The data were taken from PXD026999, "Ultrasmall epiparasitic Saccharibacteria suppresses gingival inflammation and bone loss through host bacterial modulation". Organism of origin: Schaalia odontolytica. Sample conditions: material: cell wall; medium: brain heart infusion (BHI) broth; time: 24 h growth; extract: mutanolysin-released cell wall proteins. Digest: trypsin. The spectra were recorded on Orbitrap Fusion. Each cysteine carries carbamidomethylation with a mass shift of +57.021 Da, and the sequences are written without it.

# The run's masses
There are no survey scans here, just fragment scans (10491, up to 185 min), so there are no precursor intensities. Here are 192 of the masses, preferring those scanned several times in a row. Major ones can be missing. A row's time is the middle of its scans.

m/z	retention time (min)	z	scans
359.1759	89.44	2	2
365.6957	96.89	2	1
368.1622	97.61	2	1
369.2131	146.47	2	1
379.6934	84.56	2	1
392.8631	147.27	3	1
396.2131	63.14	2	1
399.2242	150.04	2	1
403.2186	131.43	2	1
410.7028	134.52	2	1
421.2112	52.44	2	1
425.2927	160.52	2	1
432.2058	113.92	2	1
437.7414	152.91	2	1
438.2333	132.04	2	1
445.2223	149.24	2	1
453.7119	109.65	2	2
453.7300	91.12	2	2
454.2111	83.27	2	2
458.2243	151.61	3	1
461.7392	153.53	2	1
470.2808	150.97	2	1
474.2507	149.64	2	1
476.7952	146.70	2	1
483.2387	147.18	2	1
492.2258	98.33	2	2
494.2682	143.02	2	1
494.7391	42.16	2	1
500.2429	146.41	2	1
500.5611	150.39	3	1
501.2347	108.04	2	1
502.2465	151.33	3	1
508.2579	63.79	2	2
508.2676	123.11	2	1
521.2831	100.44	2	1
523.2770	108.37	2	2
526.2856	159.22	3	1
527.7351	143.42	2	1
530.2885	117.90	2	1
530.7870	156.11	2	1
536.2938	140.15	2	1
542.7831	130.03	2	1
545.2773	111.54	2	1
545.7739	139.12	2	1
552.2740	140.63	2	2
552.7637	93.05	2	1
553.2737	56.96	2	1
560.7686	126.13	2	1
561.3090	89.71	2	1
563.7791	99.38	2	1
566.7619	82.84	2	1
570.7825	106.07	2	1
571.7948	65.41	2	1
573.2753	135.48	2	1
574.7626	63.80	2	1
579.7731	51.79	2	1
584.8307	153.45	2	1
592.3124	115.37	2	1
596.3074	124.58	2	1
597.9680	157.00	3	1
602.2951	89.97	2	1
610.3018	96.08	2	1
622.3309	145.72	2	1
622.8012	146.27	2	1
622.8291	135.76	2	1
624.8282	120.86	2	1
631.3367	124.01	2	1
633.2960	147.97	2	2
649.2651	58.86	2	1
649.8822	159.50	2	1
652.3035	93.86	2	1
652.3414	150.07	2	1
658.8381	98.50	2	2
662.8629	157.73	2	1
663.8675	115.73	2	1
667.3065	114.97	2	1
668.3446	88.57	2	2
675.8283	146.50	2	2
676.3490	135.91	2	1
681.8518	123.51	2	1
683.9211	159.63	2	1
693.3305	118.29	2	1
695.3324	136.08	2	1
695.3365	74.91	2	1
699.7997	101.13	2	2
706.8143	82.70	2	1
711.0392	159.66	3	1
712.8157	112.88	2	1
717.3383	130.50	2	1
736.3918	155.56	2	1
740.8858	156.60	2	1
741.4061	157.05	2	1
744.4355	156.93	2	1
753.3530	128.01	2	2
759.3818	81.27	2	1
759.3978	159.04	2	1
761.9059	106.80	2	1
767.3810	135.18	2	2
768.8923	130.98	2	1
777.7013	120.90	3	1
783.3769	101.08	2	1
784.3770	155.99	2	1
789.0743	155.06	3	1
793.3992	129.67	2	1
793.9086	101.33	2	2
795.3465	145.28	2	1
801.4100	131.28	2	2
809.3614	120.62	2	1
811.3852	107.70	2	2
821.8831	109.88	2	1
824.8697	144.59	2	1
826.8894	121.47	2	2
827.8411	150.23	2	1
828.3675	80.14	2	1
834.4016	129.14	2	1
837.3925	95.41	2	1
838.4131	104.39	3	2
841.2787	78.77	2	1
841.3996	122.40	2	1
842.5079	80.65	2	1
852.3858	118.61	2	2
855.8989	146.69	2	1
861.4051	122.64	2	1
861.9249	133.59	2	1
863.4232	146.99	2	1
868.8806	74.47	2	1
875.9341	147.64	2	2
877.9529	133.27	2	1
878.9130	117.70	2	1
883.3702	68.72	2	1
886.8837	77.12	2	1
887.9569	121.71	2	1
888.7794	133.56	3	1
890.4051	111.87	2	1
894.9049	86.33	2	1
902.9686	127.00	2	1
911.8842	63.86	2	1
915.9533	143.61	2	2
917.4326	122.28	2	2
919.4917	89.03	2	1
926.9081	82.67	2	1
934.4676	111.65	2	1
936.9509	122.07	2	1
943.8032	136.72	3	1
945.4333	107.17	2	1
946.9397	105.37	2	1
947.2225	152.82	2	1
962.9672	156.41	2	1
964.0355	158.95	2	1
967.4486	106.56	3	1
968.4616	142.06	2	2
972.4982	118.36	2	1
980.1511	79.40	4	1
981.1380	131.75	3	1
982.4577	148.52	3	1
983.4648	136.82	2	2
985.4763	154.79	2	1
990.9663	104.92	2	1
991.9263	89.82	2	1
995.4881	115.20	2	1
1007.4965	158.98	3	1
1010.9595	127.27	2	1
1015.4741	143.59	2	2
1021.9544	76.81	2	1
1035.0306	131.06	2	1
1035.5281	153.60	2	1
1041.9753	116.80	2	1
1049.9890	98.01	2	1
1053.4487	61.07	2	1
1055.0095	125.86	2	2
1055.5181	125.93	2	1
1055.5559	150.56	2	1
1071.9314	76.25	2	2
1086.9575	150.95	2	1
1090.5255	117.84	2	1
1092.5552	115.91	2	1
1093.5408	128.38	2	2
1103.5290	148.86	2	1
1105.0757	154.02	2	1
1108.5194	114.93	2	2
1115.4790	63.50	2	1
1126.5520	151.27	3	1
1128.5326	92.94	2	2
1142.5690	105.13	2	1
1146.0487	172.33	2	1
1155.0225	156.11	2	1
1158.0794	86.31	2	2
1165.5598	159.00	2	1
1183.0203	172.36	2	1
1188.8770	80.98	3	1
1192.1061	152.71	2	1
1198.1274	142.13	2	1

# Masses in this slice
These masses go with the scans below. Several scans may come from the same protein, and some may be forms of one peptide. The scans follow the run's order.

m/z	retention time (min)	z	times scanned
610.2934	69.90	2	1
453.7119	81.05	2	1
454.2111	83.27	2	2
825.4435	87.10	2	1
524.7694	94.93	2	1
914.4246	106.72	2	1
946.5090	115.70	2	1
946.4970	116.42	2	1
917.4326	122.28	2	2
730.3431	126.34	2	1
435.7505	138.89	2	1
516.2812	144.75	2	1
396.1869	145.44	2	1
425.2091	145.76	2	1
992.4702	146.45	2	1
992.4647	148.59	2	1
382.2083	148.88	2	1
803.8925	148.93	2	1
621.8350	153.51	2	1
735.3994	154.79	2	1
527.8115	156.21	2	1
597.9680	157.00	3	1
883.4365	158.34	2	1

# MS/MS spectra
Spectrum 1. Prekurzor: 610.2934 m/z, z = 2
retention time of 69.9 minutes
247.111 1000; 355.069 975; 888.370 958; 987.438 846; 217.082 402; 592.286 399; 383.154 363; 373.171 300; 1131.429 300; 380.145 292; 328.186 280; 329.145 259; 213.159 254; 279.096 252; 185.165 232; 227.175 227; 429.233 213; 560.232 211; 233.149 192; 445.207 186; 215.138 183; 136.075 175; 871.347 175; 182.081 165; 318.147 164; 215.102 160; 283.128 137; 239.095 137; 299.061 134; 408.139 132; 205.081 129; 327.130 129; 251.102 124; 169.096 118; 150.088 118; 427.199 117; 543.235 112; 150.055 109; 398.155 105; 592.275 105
Labelled peaks: 888.370: b9+ | 987.438: b10+ | 329.145: b3+ | 429.233: y4-NH3+ | 233.149: y2+ | 215.138: y2-H2O+ | 871.347: b9-NH3+ | 215.102: b2+ | 543.235: b5+
Assignment: VDNVDSSGNVLT
Confidence: 85%
Other contenders: none
Source protein: L,D-TPase catalytic domain-containing protein (APY09_04360, A0A0V8RZS1)

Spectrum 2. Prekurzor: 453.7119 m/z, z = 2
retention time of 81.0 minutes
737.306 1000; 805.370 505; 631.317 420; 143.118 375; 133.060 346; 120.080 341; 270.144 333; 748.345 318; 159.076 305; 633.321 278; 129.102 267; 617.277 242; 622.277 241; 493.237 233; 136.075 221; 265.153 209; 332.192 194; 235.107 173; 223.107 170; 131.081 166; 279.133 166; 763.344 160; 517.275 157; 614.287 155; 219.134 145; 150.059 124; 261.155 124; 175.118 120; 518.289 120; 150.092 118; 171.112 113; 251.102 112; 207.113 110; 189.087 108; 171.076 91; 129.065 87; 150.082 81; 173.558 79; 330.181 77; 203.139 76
Labelled peaks: 805.370: y8+ | 748.345: y7+ | 159.076: b2+ | 633.321: y6+ | 129.102: y1-H2O+ | 332.192: y3+ | 131.081: a2+ | 261.155: y2+ | 518.289: y5+
Assignment: TGDDSVANK
Confidence: 95%
Other contenders: none
Source protein: Flavodoxin family protein (FOC40_04455, A0A857A6L9)

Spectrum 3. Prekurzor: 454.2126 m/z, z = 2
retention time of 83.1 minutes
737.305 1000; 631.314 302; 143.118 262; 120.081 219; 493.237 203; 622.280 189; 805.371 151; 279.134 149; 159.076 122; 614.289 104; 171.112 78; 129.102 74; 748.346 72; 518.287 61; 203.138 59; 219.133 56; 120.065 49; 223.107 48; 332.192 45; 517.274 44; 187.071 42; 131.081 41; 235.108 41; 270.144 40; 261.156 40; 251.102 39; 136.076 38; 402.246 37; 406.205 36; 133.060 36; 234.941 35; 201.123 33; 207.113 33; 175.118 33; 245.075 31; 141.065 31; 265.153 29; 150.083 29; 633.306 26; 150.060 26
Labelled peaks: 805.371: y8+ | 159.076: b2+ | 129.102: y1-H2O+ | 748.346: y7+ | 518.287: y5+ | 332.192: y3+ | 131.081: a2+ | 261.156: y2+ | 141.065: b2-H2O+
Assignment: TGDDSVANK picked at isotope +1
Confidence: 85%
Other contenders: none
Source protein: Flavodoxin family protein (FOC40_04455, A0A857A6L9)

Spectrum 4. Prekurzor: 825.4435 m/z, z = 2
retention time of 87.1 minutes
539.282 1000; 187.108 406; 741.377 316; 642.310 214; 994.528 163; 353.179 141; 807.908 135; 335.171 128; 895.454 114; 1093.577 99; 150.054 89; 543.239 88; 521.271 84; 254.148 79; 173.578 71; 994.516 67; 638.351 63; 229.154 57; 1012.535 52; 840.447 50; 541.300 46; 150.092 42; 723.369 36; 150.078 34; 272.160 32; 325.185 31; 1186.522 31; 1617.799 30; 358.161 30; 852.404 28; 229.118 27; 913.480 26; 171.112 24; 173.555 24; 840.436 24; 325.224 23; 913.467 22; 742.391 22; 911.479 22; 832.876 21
Labelled peaks: 539.282: y6+ | 187.108: y2+ | 353.179: int. PGPT | 895.454: b10-H2O+ | 1093.577: b12-H2O+ | 543.239: int. PAGSTE | 521.271: y6-H2O+ | 254.148: b3-H2O+ | 994.516: b11-H2O+ | 638.351: y7+ | 1012.535: b11+ | 272.160: b3+ | 325.185: int. VPAG | 229.118: int. EV | 171.112: b2+ | 913.467: b10+
Assignment: VATVPAGSTEVVPGPTPA
Confidence: 90%
Other contenders: none
Source protein: Uncharacterized protein (FOC40_02655, A0A857AD04)

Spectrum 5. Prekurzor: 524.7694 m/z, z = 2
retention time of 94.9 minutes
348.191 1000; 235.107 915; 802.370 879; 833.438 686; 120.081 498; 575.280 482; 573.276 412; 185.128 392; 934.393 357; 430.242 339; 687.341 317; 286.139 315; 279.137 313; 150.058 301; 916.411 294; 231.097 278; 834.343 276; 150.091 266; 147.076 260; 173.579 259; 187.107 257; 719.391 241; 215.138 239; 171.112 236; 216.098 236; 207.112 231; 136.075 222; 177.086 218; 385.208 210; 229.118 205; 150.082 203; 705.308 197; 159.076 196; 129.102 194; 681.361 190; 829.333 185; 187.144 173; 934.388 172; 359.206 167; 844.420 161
Labelled peaks: 833.438: y7+ | 719.391: y6+ | 216.098: b2+ | 129.102: y1-H2O+
Assignment: TNNTEQITK
Confidence: 40%
Other contenders: none
Source protein: L,D-TPase catalytic domain-containing protein (APY09_04360, A0A0V8RZS1), if the peptide is right

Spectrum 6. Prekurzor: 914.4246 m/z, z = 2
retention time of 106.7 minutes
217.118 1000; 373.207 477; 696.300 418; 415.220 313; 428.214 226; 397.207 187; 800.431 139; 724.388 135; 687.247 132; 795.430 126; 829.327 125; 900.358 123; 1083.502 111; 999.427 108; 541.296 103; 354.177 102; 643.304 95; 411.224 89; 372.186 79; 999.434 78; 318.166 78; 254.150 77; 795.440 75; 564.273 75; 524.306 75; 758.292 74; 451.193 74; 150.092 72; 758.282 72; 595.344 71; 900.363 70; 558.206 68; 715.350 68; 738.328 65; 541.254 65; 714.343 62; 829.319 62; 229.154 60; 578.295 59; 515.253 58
Labelled peaks: 217.118: y2+ | 696.300: b6-H2O+ | 415.220: y4+ | 397.207: y4-H2O+ | 687.247: int. PSDEEE | 318.166: y3+ | 558.206: int. PSDEE
Assignment: VWPSDEEEAAAVEPTPT
Confidence: 60%
Other contenders: none
Source protein: Uncharacterized protein (FOC40_02655, A0A857AD04), if the peptide is right

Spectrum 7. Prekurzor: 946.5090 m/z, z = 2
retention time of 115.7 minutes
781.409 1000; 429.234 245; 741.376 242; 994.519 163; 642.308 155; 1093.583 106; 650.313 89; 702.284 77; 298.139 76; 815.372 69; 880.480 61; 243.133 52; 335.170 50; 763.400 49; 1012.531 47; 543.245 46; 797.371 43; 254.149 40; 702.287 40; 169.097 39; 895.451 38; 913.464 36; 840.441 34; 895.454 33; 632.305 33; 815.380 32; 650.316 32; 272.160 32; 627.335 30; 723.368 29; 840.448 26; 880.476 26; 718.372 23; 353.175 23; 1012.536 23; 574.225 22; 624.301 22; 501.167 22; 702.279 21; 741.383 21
Compared with scan 4, this peptide measures about 242.13 Da heavier. Shared peaks include scan 4's b3+, b10+ and b11+. Moved by the same mass: that scan's y2+ to 429.234 (y4+ here), y6+ to 781.409 (y8+ here), y7+ to 880.476 (y9+ here).
Labelled peaks: 781.409: y8+ | 429.234: y4+ | 994.519: b11-H2O+ | 1093.583: b12-H2O+ | 298.139: int. PAE | 243.133: y2-H2O+ | 763.400: y8-H2O+ | 1012.531: b11+ | 543.245: int. PAGSTE | 254.149: b3-H2O+ | 169.097: int. PA | 895.451: b10-H2O+ | 913.464: b10+ | 272.160: b3+ | 627.335: y6+ | 880.476: y9+
Assignment: VATVPAGSTEVVPGPTPAEL
Confidence: 90%
Other contenders: none
Source protein: Uncharacterized protein (FOC40_02655, A0A857AD04)

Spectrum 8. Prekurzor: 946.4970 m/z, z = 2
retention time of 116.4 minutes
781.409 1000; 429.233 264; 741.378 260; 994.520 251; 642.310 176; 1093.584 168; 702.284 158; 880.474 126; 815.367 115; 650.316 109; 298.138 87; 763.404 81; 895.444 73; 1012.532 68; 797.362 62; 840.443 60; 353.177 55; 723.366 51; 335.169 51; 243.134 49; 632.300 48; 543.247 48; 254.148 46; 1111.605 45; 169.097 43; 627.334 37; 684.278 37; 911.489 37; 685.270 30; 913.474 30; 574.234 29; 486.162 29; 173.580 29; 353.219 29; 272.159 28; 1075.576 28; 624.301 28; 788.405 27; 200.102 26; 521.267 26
Same precursor as scan 7. The peaks in common include that scan's b3+, b10+, b11+, y4+, y6+, y8+ and y9+.
Labelled peaks: 781.409: y8+ | 429.233: y4+ | 994.520: b11-H2O+ | 1093.584: b12-H2O+ | 880.474: y9+ | 298.138: int. PAE | 763.404: y8-H2O+ | 895.444: b10-H2O+ | 1012.532: b11+ | 243.134: y2-H2O+ | 254.148: b3-H2O+ | 1111.605: b12+ | 169.097: int. PA | 627.334: y6+ | 913.474: b10+ | 353.219: b4-H2O+ | 272.159: b3+
Assignment: VATVPAGSTEVVPGPTPAEL
Confidence: 90%
Other contenders: none
Source protein: Uncharacterized protein (FOC40_02655, A0A857AD04)

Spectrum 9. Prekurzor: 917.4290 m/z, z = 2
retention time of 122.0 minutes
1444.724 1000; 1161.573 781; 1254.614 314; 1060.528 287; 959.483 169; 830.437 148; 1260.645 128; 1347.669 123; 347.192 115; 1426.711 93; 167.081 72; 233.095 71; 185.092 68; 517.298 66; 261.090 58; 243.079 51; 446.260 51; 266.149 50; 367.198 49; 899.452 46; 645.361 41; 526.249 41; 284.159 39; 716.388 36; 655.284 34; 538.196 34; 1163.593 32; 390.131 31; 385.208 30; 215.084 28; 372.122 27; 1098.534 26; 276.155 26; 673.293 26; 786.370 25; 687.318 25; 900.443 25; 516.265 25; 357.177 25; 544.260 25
Labelled peaks: 1444.724: y14+ | 1161.573: y11+ | 1060.528: y10+ | 959.483: y9+ | 830.437: y8+ | 1260.645: y12+ | 1347.669: y13+ | 347.192: y3+ | 1426.711: y14-H2O+ | 167.081: int. PS-H2O | 233.095: a2+ | 185.092: int. PS | 517.298: y5+ | 261.090: b2+ | 243.079: b2-H2O+ | 446.260: y4+ | 266.149: int. PSV-H2O | 645.361: y6+ | 284.159: int. PSV | 716.388: y7+ | 655.284: b6-H2O+ | 390.131: b3+ | 385.208: int. PSVT | 372.122: b3-H2O+ | 276.155: y2+ | 673.293: b6+
Assignment: EMEPSVTTENAQAVAEK
Confidence: 99%
Other contenders: none
Source protein: L,D-TPase catalytic domain-containing protein (APY09_04360, A0A0V8RZS1)

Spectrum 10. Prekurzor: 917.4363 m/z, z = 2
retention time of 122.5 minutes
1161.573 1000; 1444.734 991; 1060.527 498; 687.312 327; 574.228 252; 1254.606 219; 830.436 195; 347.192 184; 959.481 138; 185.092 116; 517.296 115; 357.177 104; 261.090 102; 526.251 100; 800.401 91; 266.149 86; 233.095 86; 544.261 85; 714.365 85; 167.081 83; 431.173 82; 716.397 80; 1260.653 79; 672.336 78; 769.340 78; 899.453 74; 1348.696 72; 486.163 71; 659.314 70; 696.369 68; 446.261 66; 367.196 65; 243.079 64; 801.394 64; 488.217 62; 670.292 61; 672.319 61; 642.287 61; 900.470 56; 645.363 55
The same precursor as scan 9 and at about the same time. Shared peaks include scan 9's y6+, y7+, y8+, y9+, y10+, y11+, y12+ and y14+.
Labelled peaks: 1161.573: y11+ | 1444.734: y14+ | 1060.527: y10+ | 574.228: b5+ | 830.436: y8+ | 347.192: y3+ | 959.481: y9+ | 185.092: int. PS | 517.296: y5+ | 261.090: b2+ | 233.095: a2+ | 714.365: y14-NH3++ | 167.081: int. PS-H2O | 716.397: y7+ | 1260.653: y12+ | 446.261: y4+ | 243.079: b2-H2O+ | 645.363: y6+
Assignment: EMEPSVTTENAQAVAEK
Confidence: 90%
Other contenders: none
Source protein: L,D-TPase catalytic domain-containing protein (APY09_04360, A0A0V8RZS1)

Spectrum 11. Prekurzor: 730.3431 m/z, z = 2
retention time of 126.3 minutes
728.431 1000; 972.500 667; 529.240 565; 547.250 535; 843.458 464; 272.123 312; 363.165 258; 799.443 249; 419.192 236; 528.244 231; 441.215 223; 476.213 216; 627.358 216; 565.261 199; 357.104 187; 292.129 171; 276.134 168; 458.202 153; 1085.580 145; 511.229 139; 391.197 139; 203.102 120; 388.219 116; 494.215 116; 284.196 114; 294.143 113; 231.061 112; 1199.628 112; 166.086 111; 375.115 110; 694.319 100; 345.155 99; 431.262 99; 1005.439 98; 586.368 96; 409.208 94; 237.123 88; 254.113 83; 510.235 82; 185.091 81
Labelled peaks: 728.431: y7+ | 972.500: y9+ | 843.458: y8+ | 357.104: b4-H2O+ | 1085.580: y10+ | 231.061: b2+ | 375.115: b4+ | 431.262: y4+
Assignment: DDGSLEDPSINAVK
Confidence: 90%
Other contenders: none
Source protein: L,D-TPase catalytic domain-containing protein (APY09_04360, A0A0V8RZS1)

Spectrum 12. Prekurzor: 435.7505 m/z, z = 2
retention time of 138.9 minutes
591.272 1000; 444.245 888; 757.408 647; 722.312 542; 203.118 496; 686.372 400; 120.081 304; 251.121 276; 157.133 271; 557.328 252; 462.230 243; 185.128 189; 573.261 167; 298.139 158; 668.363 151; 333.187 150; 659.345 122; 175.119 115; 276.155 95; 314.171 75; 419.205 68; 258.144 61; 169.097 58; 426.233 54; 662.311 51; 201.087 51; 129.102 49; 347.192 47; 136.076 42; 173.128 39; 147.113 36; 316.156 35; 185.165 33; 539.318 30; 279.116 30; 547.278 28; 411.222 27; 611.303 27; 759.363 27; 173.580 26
Labelled peaks: 444.245: y4+ | 757.408: y7+ | 686.372: y6+ | 157.133: a2+ | 557.328: y5+ | 185.128: b2+ | 298.139: int. PAE | 668.363: y6-H2O+ | 276.155: y2+ | 314.171: b3+ | 258.144: y2-H2O+ | 169.097: int. PA | 426.233: y4-H2O+ | 201.087: int. AE | 129.102: y1-H2O+ | 347.192: y3+ | 147.113: y1+ | 539.318: y5-H2O+ | 411.222: int. AELP
Assignment: LAELPAEK
Confidence: 99%
Other contenders: none
Source protein: Uncharacterized protein (FOC40_02655, A0A857AD04)

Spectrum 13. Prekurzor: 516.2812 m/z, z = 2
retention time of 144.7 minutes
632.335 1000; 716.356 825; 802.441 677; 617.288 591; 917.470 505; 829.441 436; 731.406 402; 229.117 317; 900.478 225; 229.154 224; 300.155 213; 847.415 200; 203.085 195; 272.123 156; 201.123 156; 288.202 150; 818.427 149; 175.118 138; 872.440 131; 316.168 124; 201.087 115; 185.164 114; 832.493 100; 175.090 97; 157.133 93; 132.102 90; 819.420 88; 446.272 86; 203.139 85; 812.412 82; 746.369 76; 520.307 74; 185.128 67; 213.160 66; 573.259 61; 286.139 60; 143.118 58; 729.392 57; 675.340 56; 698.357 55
Labelled peaks: 632.335: y6+ | 802.441: y8+ | 917.470: y9+ | 731.406: y7+ | 229.117: b2+ | 300.155: b3+ | 201.123: a2+ | 288.202: y2+ | 175.118: y1+ | 446.272: y4+ | 286.139: int. DAV
Assignment: LDAVDAASLR picked at isotope +1
Confidence: 99%
Other contenders: none
Source protein: Large ribosomal subunit protein bL19 (rplS, A0A0V8RTA2)

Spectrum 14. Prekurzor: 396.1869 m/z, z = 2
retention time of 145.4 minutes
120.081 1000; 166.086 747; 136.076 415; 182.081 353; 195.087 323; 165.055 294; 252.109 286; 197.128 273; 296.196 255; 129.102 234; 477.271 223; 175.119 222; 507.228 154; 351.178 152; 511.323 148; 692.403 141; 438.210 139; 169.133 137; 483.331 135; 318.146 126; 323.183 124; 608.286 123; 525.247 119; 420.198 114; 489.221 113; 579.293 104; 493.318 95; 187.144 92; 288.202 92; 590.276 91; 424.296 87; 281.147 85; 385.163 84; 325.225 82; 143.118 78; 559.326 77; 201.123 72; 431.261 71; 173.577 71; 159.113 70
Labelled peaks: 120.081: imm(F) | 166.086: y1+ | 195.087: b2+ | 252.109: b3+ | 507.228: b6-H2O+ | 351.178: b4+ | 438.210: b5+ | 323.183: a4+ | 525.247: b6+ | 420.198: b5-H2O+
Assignment: GHGVSSTF
Confidence: 99%
Other contenders: none
Source protein: Large ribosomal subunit protein bL19 (rplS, A0A0V8RTA2)

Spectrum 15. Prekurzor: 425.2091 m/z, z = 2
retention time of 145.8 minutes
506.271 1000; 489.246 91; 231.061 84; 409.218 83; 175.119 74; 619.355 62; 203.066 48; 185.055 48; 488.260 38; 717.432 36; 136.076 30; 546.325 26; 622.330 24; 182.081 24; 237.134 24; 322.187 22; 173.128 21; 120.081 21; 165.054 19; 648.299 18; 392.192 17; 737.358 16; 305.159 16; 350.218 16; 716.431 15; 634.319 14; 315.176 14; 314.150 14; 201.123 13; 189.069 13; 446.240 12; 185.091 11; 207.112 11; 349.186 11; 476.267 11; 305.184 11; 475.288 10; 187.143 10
Labelled peaks: 506.271: y4+ | 489.246: y4-NH3+ | 231.061: b2+ | 409.218: y3+ | 175.119: y1+ | 619.355: y5+ | 203.066: a2+ | 488.260: y4-H2O+ | 322.187: y2+ | 120.081: imm(F) | 392.192: y3-NH3+ | 305.159: y2-NH3+ | 185.091: int. PS
Assignment: DDIPSFR
Confidence: 90%
Other contenders: none
Source protein: Large ribosomal subunit protein bL19 (rplS, A0A0V8RTA2)

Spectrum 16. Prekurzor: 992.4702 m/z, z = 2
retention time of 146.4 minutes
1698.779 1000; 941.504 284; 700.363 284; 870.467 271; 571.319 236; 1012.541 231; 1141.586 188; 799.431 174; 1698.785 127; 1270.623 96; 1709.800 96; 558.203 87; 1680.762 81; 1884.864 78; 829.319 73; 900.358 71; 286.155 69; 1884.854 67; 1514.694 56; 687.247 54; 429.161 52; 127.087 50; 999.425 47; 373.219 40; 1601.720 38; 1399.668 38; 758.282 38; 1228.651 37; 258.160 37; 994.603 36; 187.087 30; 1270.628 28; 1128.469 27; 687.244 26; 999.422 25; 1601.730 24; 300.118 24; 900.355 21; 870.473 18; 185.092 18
Labelled peaks: 941.504: y9+ | 700.363: y6+ | 870.467: y8+ | 571.319: y5+ | 1012.541: y10+ | 1141.586: y11+ | 799.431: y7+ | 1698.785: y16+ | 558.203: int. PSDEE | 1680.762: y16-H2O+ | 1884.864: y17+ | 286.155: b2+ | 1514.694: y14+ | 687.247: int. PSDEEE | 429.161: int. PSDE | 373.219: y3+ | 1399.668: y13+ | 258.160: a2+ | 1270.628: y12+ | 1601.730: y15+ | 300.118: int. PSD | 185.092: int. PS
Assignment: VWPSDEEEAAAVEPTPTR
Confidence: 99%
Other contenders: none
Source protein: Uncharacterized protein (FOC40_02655, A0A857AD04)

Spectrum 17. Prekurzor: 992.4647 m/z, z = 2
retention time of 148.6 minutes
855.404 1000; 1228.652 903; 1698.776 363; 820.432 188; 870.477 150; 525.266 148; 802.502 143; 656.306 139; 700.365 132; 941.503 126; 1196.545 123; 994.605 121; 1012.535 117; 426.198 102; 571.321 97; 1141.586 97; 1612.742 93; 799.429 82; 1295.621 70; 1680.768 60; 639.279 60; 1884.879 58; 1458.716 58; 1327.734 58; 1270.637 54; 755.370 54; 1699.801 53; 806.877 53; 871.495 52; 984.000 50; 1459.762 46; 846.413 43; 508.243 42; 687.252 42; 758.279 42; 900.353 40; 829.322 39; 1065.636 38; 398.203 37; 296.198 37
The same precursor as scan 16, but 2 min later. The peaks in common include scan 16's y7+, y8+, y9+, y10+, y11+, y12+, y16+ and y17+.
Labelled peaks: 1698.776: y16+ | 870.477: y8+ | 700.365: y6+ | 941.503: y9+ | 1012.535: y10+ | 571.321: y5+ | 1141.586: y11+ | 799.429: y7+ | 1680.768: y16-H2O+ | 1884.879: y17+ | 1270.637: y12+ | 687.252: int. PSDEEE
Assignment: VWPSDEEEAAAVEPTPTR
Confidence: 99%
Other contenders: none
Source protein: Uncharacterized protein (FOC40_02655, A0A857AD04)

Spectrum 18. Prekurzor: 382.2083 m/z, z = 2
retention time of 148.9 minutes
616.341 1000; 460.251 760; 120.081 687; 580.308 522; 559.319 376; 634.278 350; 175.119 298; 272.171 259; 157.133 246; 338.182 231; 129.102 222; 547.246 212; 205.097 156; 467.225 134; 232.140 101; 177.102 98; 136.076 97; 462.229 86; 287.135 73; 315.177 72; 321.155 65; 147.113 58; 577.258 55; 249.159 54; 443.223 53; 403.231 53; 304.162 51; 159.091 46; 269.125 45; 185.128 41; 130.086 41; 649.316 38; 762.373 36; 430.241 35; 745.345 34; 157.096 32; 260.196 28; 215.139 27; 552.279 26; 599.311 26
Labelled peaks: 616.341: y6+ | 460.251: b5+ | 120.081: imm(F) | 559.319: y5+ | 175.119: y1+ | 129.102: int. GV-CO | 205.097: b2+ | 177.102: a2+ | 287.135: y2-NH3+ | 443.223: y4-NH3+ | 403.231: y3+ | 304.162: b3+ | 157.096: int. GV | 599.311: y6-NH3+
Assignment: FGVGVER
Confidence: 99%
Other contenders: none
Source protein: Large ribosomal subunit protein bL19 (rplS, A0A0V8RTA2)

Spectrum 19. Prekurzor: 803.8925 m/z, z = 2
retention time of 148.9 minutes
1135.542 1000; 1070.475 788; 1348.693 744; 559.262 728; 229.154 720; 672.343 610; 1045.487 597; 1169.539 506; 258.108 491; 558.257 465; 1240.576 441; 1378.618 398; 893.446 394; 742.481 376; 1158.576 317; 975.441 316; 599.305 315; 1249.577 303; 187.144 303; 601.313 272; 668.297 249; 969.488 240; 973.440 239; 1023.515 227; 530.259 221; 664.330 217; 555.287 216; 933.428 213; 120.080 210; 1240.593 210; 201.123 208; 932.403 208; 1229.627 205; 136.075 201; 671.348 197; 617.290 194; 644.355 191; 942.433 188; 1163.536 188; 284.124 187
Labelled peaks: 229.154: y2+ | 1378.618: b14+ | 893.446: b9+ | 1158.576: b12-H2O+ | 617.290: y12-H2O++
Assignment: IGNATADHLPEGDSPL
Confidence: 55%
Other contenders: none
Source protein: Uncharacterized protein (FOC40_02655, A0A857AD04), if the peptide is right

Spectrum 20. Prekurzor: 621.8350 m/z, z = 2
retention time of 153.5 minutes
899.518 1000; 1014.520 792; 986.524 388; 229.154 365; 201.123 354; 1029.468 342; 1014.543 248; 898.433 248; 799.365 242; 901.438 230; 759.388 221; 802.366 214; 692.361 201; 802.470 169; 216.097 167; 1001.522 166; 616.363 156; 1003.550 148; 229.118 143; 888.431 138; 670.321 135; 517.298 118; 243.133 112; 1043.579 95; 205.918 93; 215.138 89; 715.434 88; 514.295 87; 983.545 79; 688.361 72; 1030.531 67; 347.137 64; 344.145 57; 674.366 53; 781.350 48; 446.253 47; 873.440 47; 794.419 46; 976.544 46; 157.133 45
Labelled peaks: 899.518: y9+ | 201.123: a2+ | 1014.543: y10+ | 802.470: y8+ | 616.363: y6+ | 229.118: b2+ | 517.298: y5+ | 715.434: y7+ | 344.145: b3+
Assignment: DLDPSVVAGELK
Confidence: 99%
Other contenders: none
Source protein: Uncharacterized protein (FOC40_02655, A0A857AD04)

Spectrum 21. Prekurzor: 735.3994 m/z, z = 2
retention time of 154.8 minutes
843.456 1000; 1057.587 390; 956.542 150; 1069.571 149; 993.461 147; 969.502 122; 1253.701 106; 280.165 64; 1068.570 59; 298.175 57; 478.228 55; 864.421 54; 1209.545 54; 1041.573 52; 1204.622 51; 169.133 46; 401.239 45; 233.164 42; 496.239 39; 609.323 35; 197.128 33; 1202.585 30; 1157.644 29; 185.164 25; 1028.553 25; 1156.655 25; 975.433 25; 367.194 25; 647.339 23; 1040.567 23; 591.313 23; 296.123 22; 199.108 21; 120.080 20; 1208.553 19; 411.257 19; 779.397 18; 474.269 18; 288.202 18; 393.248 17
Labelled peaks: 843.456: y7+ | 1057.587: y9+ | 956.542: y8+ | 1253.701: y11+ | 280.165: int. PVT-H2O | 298.175: int. PVT | 169.133: int. PV-CO | 496.239: b5-H2O+ | 609.323: b6-H2O+ | 197.128: int. PV | 1156.655: y10+ | 647.339: y5+ | 1040.567: y9-NH3+ | 296.123: b3-H2O+ | 411.257: int. PVTL | 288.202: y2+
Assignment: ESPVTLPVTEEIR
Confidence: 99%
Other contenders: none
Source protein: Molybdopterin molybdenumtransferase (APY09_01150, A0A0V8RYH6)

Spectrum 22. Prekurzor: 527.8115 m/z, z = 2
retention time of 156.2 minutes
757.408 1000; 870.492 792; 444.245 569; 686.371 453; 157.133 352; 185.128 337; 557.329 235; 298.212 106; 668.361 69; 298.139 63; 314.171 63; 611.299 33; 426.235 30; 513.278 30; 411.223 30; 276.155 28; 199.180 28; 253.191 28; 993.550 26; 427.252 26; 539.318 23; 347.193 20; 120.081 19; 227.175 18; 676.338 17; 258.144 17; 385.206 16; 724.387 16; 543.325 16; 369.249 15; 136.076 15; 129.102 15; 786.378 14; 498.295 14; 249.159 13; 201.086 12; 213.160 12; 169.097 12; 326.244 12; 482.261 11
Relative to scan 12, the neutral mass is about 184.12 Da heavier. Shared peaks include that scan's y2+, y3+, y4+, y5+, y6+ and y7+. Shifted by that mass: scan 12's b2+ to 369.249 (b4+ here), b3+ to 498.295 (b5+ here).
Labelled peaks: 757.408: y7+ | 870.492: y8+ | 444.245: y4+ | 686.371: y6+ | 157.133: a2+ | 185.128: b2+ | 557.329: y5+ | 298.212: b3+ | 668.361: y6-H2O+ | 298.139: int. PAE | 314.171: int. LAE | 426.235: y4-H2O+ | 411.223: int. AELP | 276.155: y2+ | 199.180: int. LL-CO | 427.252: int. LLAE | 539.318: y5-H2O+ | 347.193: y3+ | 227.175: int. LL | 258.144: y2-H2O+ | 369.249: b4+ | 129.102: y1-H2O+ | 498.295: b5+ | 201.086: int. AE | 169.097: int. PA
Assignment: ALLAELPAEK
Confidence: 99%
Other contenders: none
Source protein: Uncharacterized protein (FOC40_02655, A0A857AD04)

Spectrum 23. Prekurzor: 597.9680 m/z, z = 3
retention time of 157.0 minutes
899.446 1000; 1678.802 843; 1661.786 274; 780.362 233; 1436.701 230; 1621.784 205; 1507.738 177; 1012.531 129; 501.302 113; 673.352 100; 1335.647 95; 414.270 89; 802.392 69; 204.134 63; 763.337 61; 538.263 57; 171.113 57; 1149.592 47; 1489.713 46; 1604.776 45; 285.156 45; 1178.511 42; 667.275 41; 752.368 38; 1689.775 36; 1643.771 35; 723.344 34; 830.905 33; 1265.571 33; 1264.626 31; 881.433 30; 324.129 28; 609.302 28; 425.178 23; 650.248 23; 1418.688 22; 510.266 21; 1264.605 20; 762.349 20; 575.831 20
Labelled peaks: 899.446: y9+ | 1678.802: y17+ | 1661.786: y17-NH3+ | 780.362: b8+ | 1436.701: y14+ | 1621.784: y16+ | 1507.738: y15+ | 1012.531: y10+ | 501.302: y5+ | 673.352: y7+ | 1335.647: y13+ | 414.270: y4+ | 802.392: y8+ | 204.134: y2+ | 763.337: b8-NH3+ | 171.113: b2+ | 1149.592: y11+ | 285.156: b3+ | 752.368: a8+ | 830.905: y17-H2O++ | 1264.626: y12+ | 881.433: y9-H2O+ | 324.129: int. ADH | 425.178: int. TADH | 1418.688: y14-H2O+ | 510.266: b6-H2O+ | 762.349: b8-H2O+
Assignment: IGNATADHLPEGDSPLGK
Confidence: 99%
Other contenders: none
Source protein: Uncharacterized protein (FOC40_02655, A0A857AD04)

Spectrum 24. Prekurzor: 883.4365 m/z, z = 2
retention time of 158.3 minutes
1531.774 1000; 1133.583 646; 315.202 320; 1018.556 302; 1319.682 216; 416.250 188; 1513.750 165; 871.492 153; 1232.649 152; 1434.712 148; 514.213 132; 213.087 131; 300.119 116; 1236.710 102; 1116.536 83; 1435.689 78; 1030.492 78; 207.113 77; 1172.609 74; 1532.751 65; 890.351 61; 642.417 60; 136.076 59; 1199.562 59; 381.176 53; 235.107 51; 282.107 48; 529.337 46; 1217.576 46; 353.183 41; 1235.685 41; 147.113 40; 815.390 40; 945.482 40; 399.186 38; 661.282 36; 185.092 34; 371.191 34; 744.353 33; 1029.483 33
Labelled peaks: 1531.774: y14+ | 1133.583: y10+ | 315.202: y3+ | 1018.556: y9+ | 1319.682: y12+ | 416.250: y4+ | 1513.750: y14-H2O+ | 871.492: y8+ | 1232.649: y11+ | 1434.712: y13+ | 514.213: int. PDSVD | 213.087: int. PD | 300.119: int. PDS | 207.113: a2+ | 642.417: y6+ | 136.076: imm(Y) | 235.107: b2+ | 282.107: int. PDS-H2O | 529.337: y5+ | 147.113: y1+ | 399.186: int. PDSV | 661.282: int. PDSVDF | 185.092: int. PD-CO
Assignment: YAPDSVDFNDLLTPAK
Confidence: 99%
Other contenders: none
Source protein: Flavodoxin family protein (FOC40_04455, A0A857A6L9)

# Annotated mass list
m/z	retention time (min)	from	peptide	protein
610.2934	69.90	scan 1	VDNVDSSGNVLT	L,D-TPase catalytic domain-containing protein (A0A0V8RZS1)
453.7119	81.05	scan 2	TGDDSVANK	Flavodoxin family protein (A0A857A6L9)
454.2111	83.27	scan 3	TGDDSVANK picked at isotope +1	Flavodoxin family protein (A0A857A6L9)
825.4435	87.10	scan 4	VATVPAGSTEVVPGPTPA	Uncharacterized protein (A0A857AD04)
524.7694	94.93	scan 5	TNNTEQITK (only a guess)	L,D-TPase catalytic domain-containing protein (A0A0V8RZS1), if the peptide is right
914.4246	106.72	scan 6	VWPSDEEEAAAVEPTPT (uncertain)	Uncharacterized protein (A0A857AD04), if the peptide is right
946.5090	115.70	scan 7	VATVPAGSTEVVPGPTPAEL	Uncharacterized protein (A0A857AD04)
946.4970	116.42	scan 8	VATVPAGSTEVVPGPTPAEL	Uncharacterized protein (A0A857AD04)
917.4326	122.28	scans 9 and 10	EMEPSVTTENAQAVAEK	L,D-TPase catalytic domain-containing protein (A0A0V8RZS1)
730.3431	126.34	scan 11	DDGSLEDPSINAVK	L,D-TPase catalytic domain-containing protein (A0A0V8RZS1)
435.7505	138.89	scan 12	LAELPAEK	Uncharacterized protein (A0A857AD04)
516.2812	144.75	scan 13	LDAVDAASLR picked at isotope +1	rplS
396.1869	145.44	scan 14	GHGVSSTF	rplS
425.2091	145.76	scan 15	DDIPSFR	rplS
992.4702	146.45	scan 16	VWPSDEEEAAAVEPTPTR	Uncharacterized protein (A0A857AD04)
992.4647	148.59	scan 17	VWPSDEEEAAAVEPTPTR	Uncharacterized protein (A0A857AD04)
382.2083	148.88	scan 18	FGVGVER	rplS
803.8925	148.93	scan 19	IGNATADHLPEGDSPL (uncertain)	Uncharacterized protein (A0A857AD04), if the peptide is right
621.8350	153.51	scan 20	DLDPSVVAGELK	Uncharacterized protein (A0A857AD04)
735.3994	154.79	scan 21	ESPVTLPVTEEIR	Molybdopterin molybdenumtransferase (A0A0V8RYH6)
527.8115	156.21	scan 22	ALLAELPAEK	Uncharacterized protein (A0A857AD04)
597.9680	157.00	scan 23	IGNATADHLPEGDSPLGK	Uncharacterized protein (A0A857AD04)
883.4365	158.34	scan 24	YAPDSVDFNDLLTPAK	Flavodoxin family protein (A0A857A6L9)

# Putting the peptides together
- Scans 1, 9, 10 and 11: 3 peptides of L,D-TPase catalytic domain-containing protein (APY09_04360, A0A0V8RZS1). These scans cover residues 197-213, 248-261 and 281-292 of its 480 residues. Scan 5 may belong here too.
- Scans 2, 3 and 24: 2 peptides of Flavodoxin family protein (FOC40_04455, A0A857A6L9). These scans cover residues 13-21 and 117-132 of its 183 residues.
- Scans 4, 7, 8, 12, 16, 17, 20, 22 and 23: 7 peptides of Uncharacterized protein (FOC40_02655, A0A857AD04). These scans cover residues 16-27, 56-75, 89-124 and 158-167 of its 401 residues. Scans 6 and 19 may belong here too.
- Scans 13, 14, 15 and 18: 4 peptides of Large ribosomal subunit protein bL19 (rplS, A0A0V8RTA2). These scans cover residues 4-20, 51-58 and 65-71 of its 118 residues.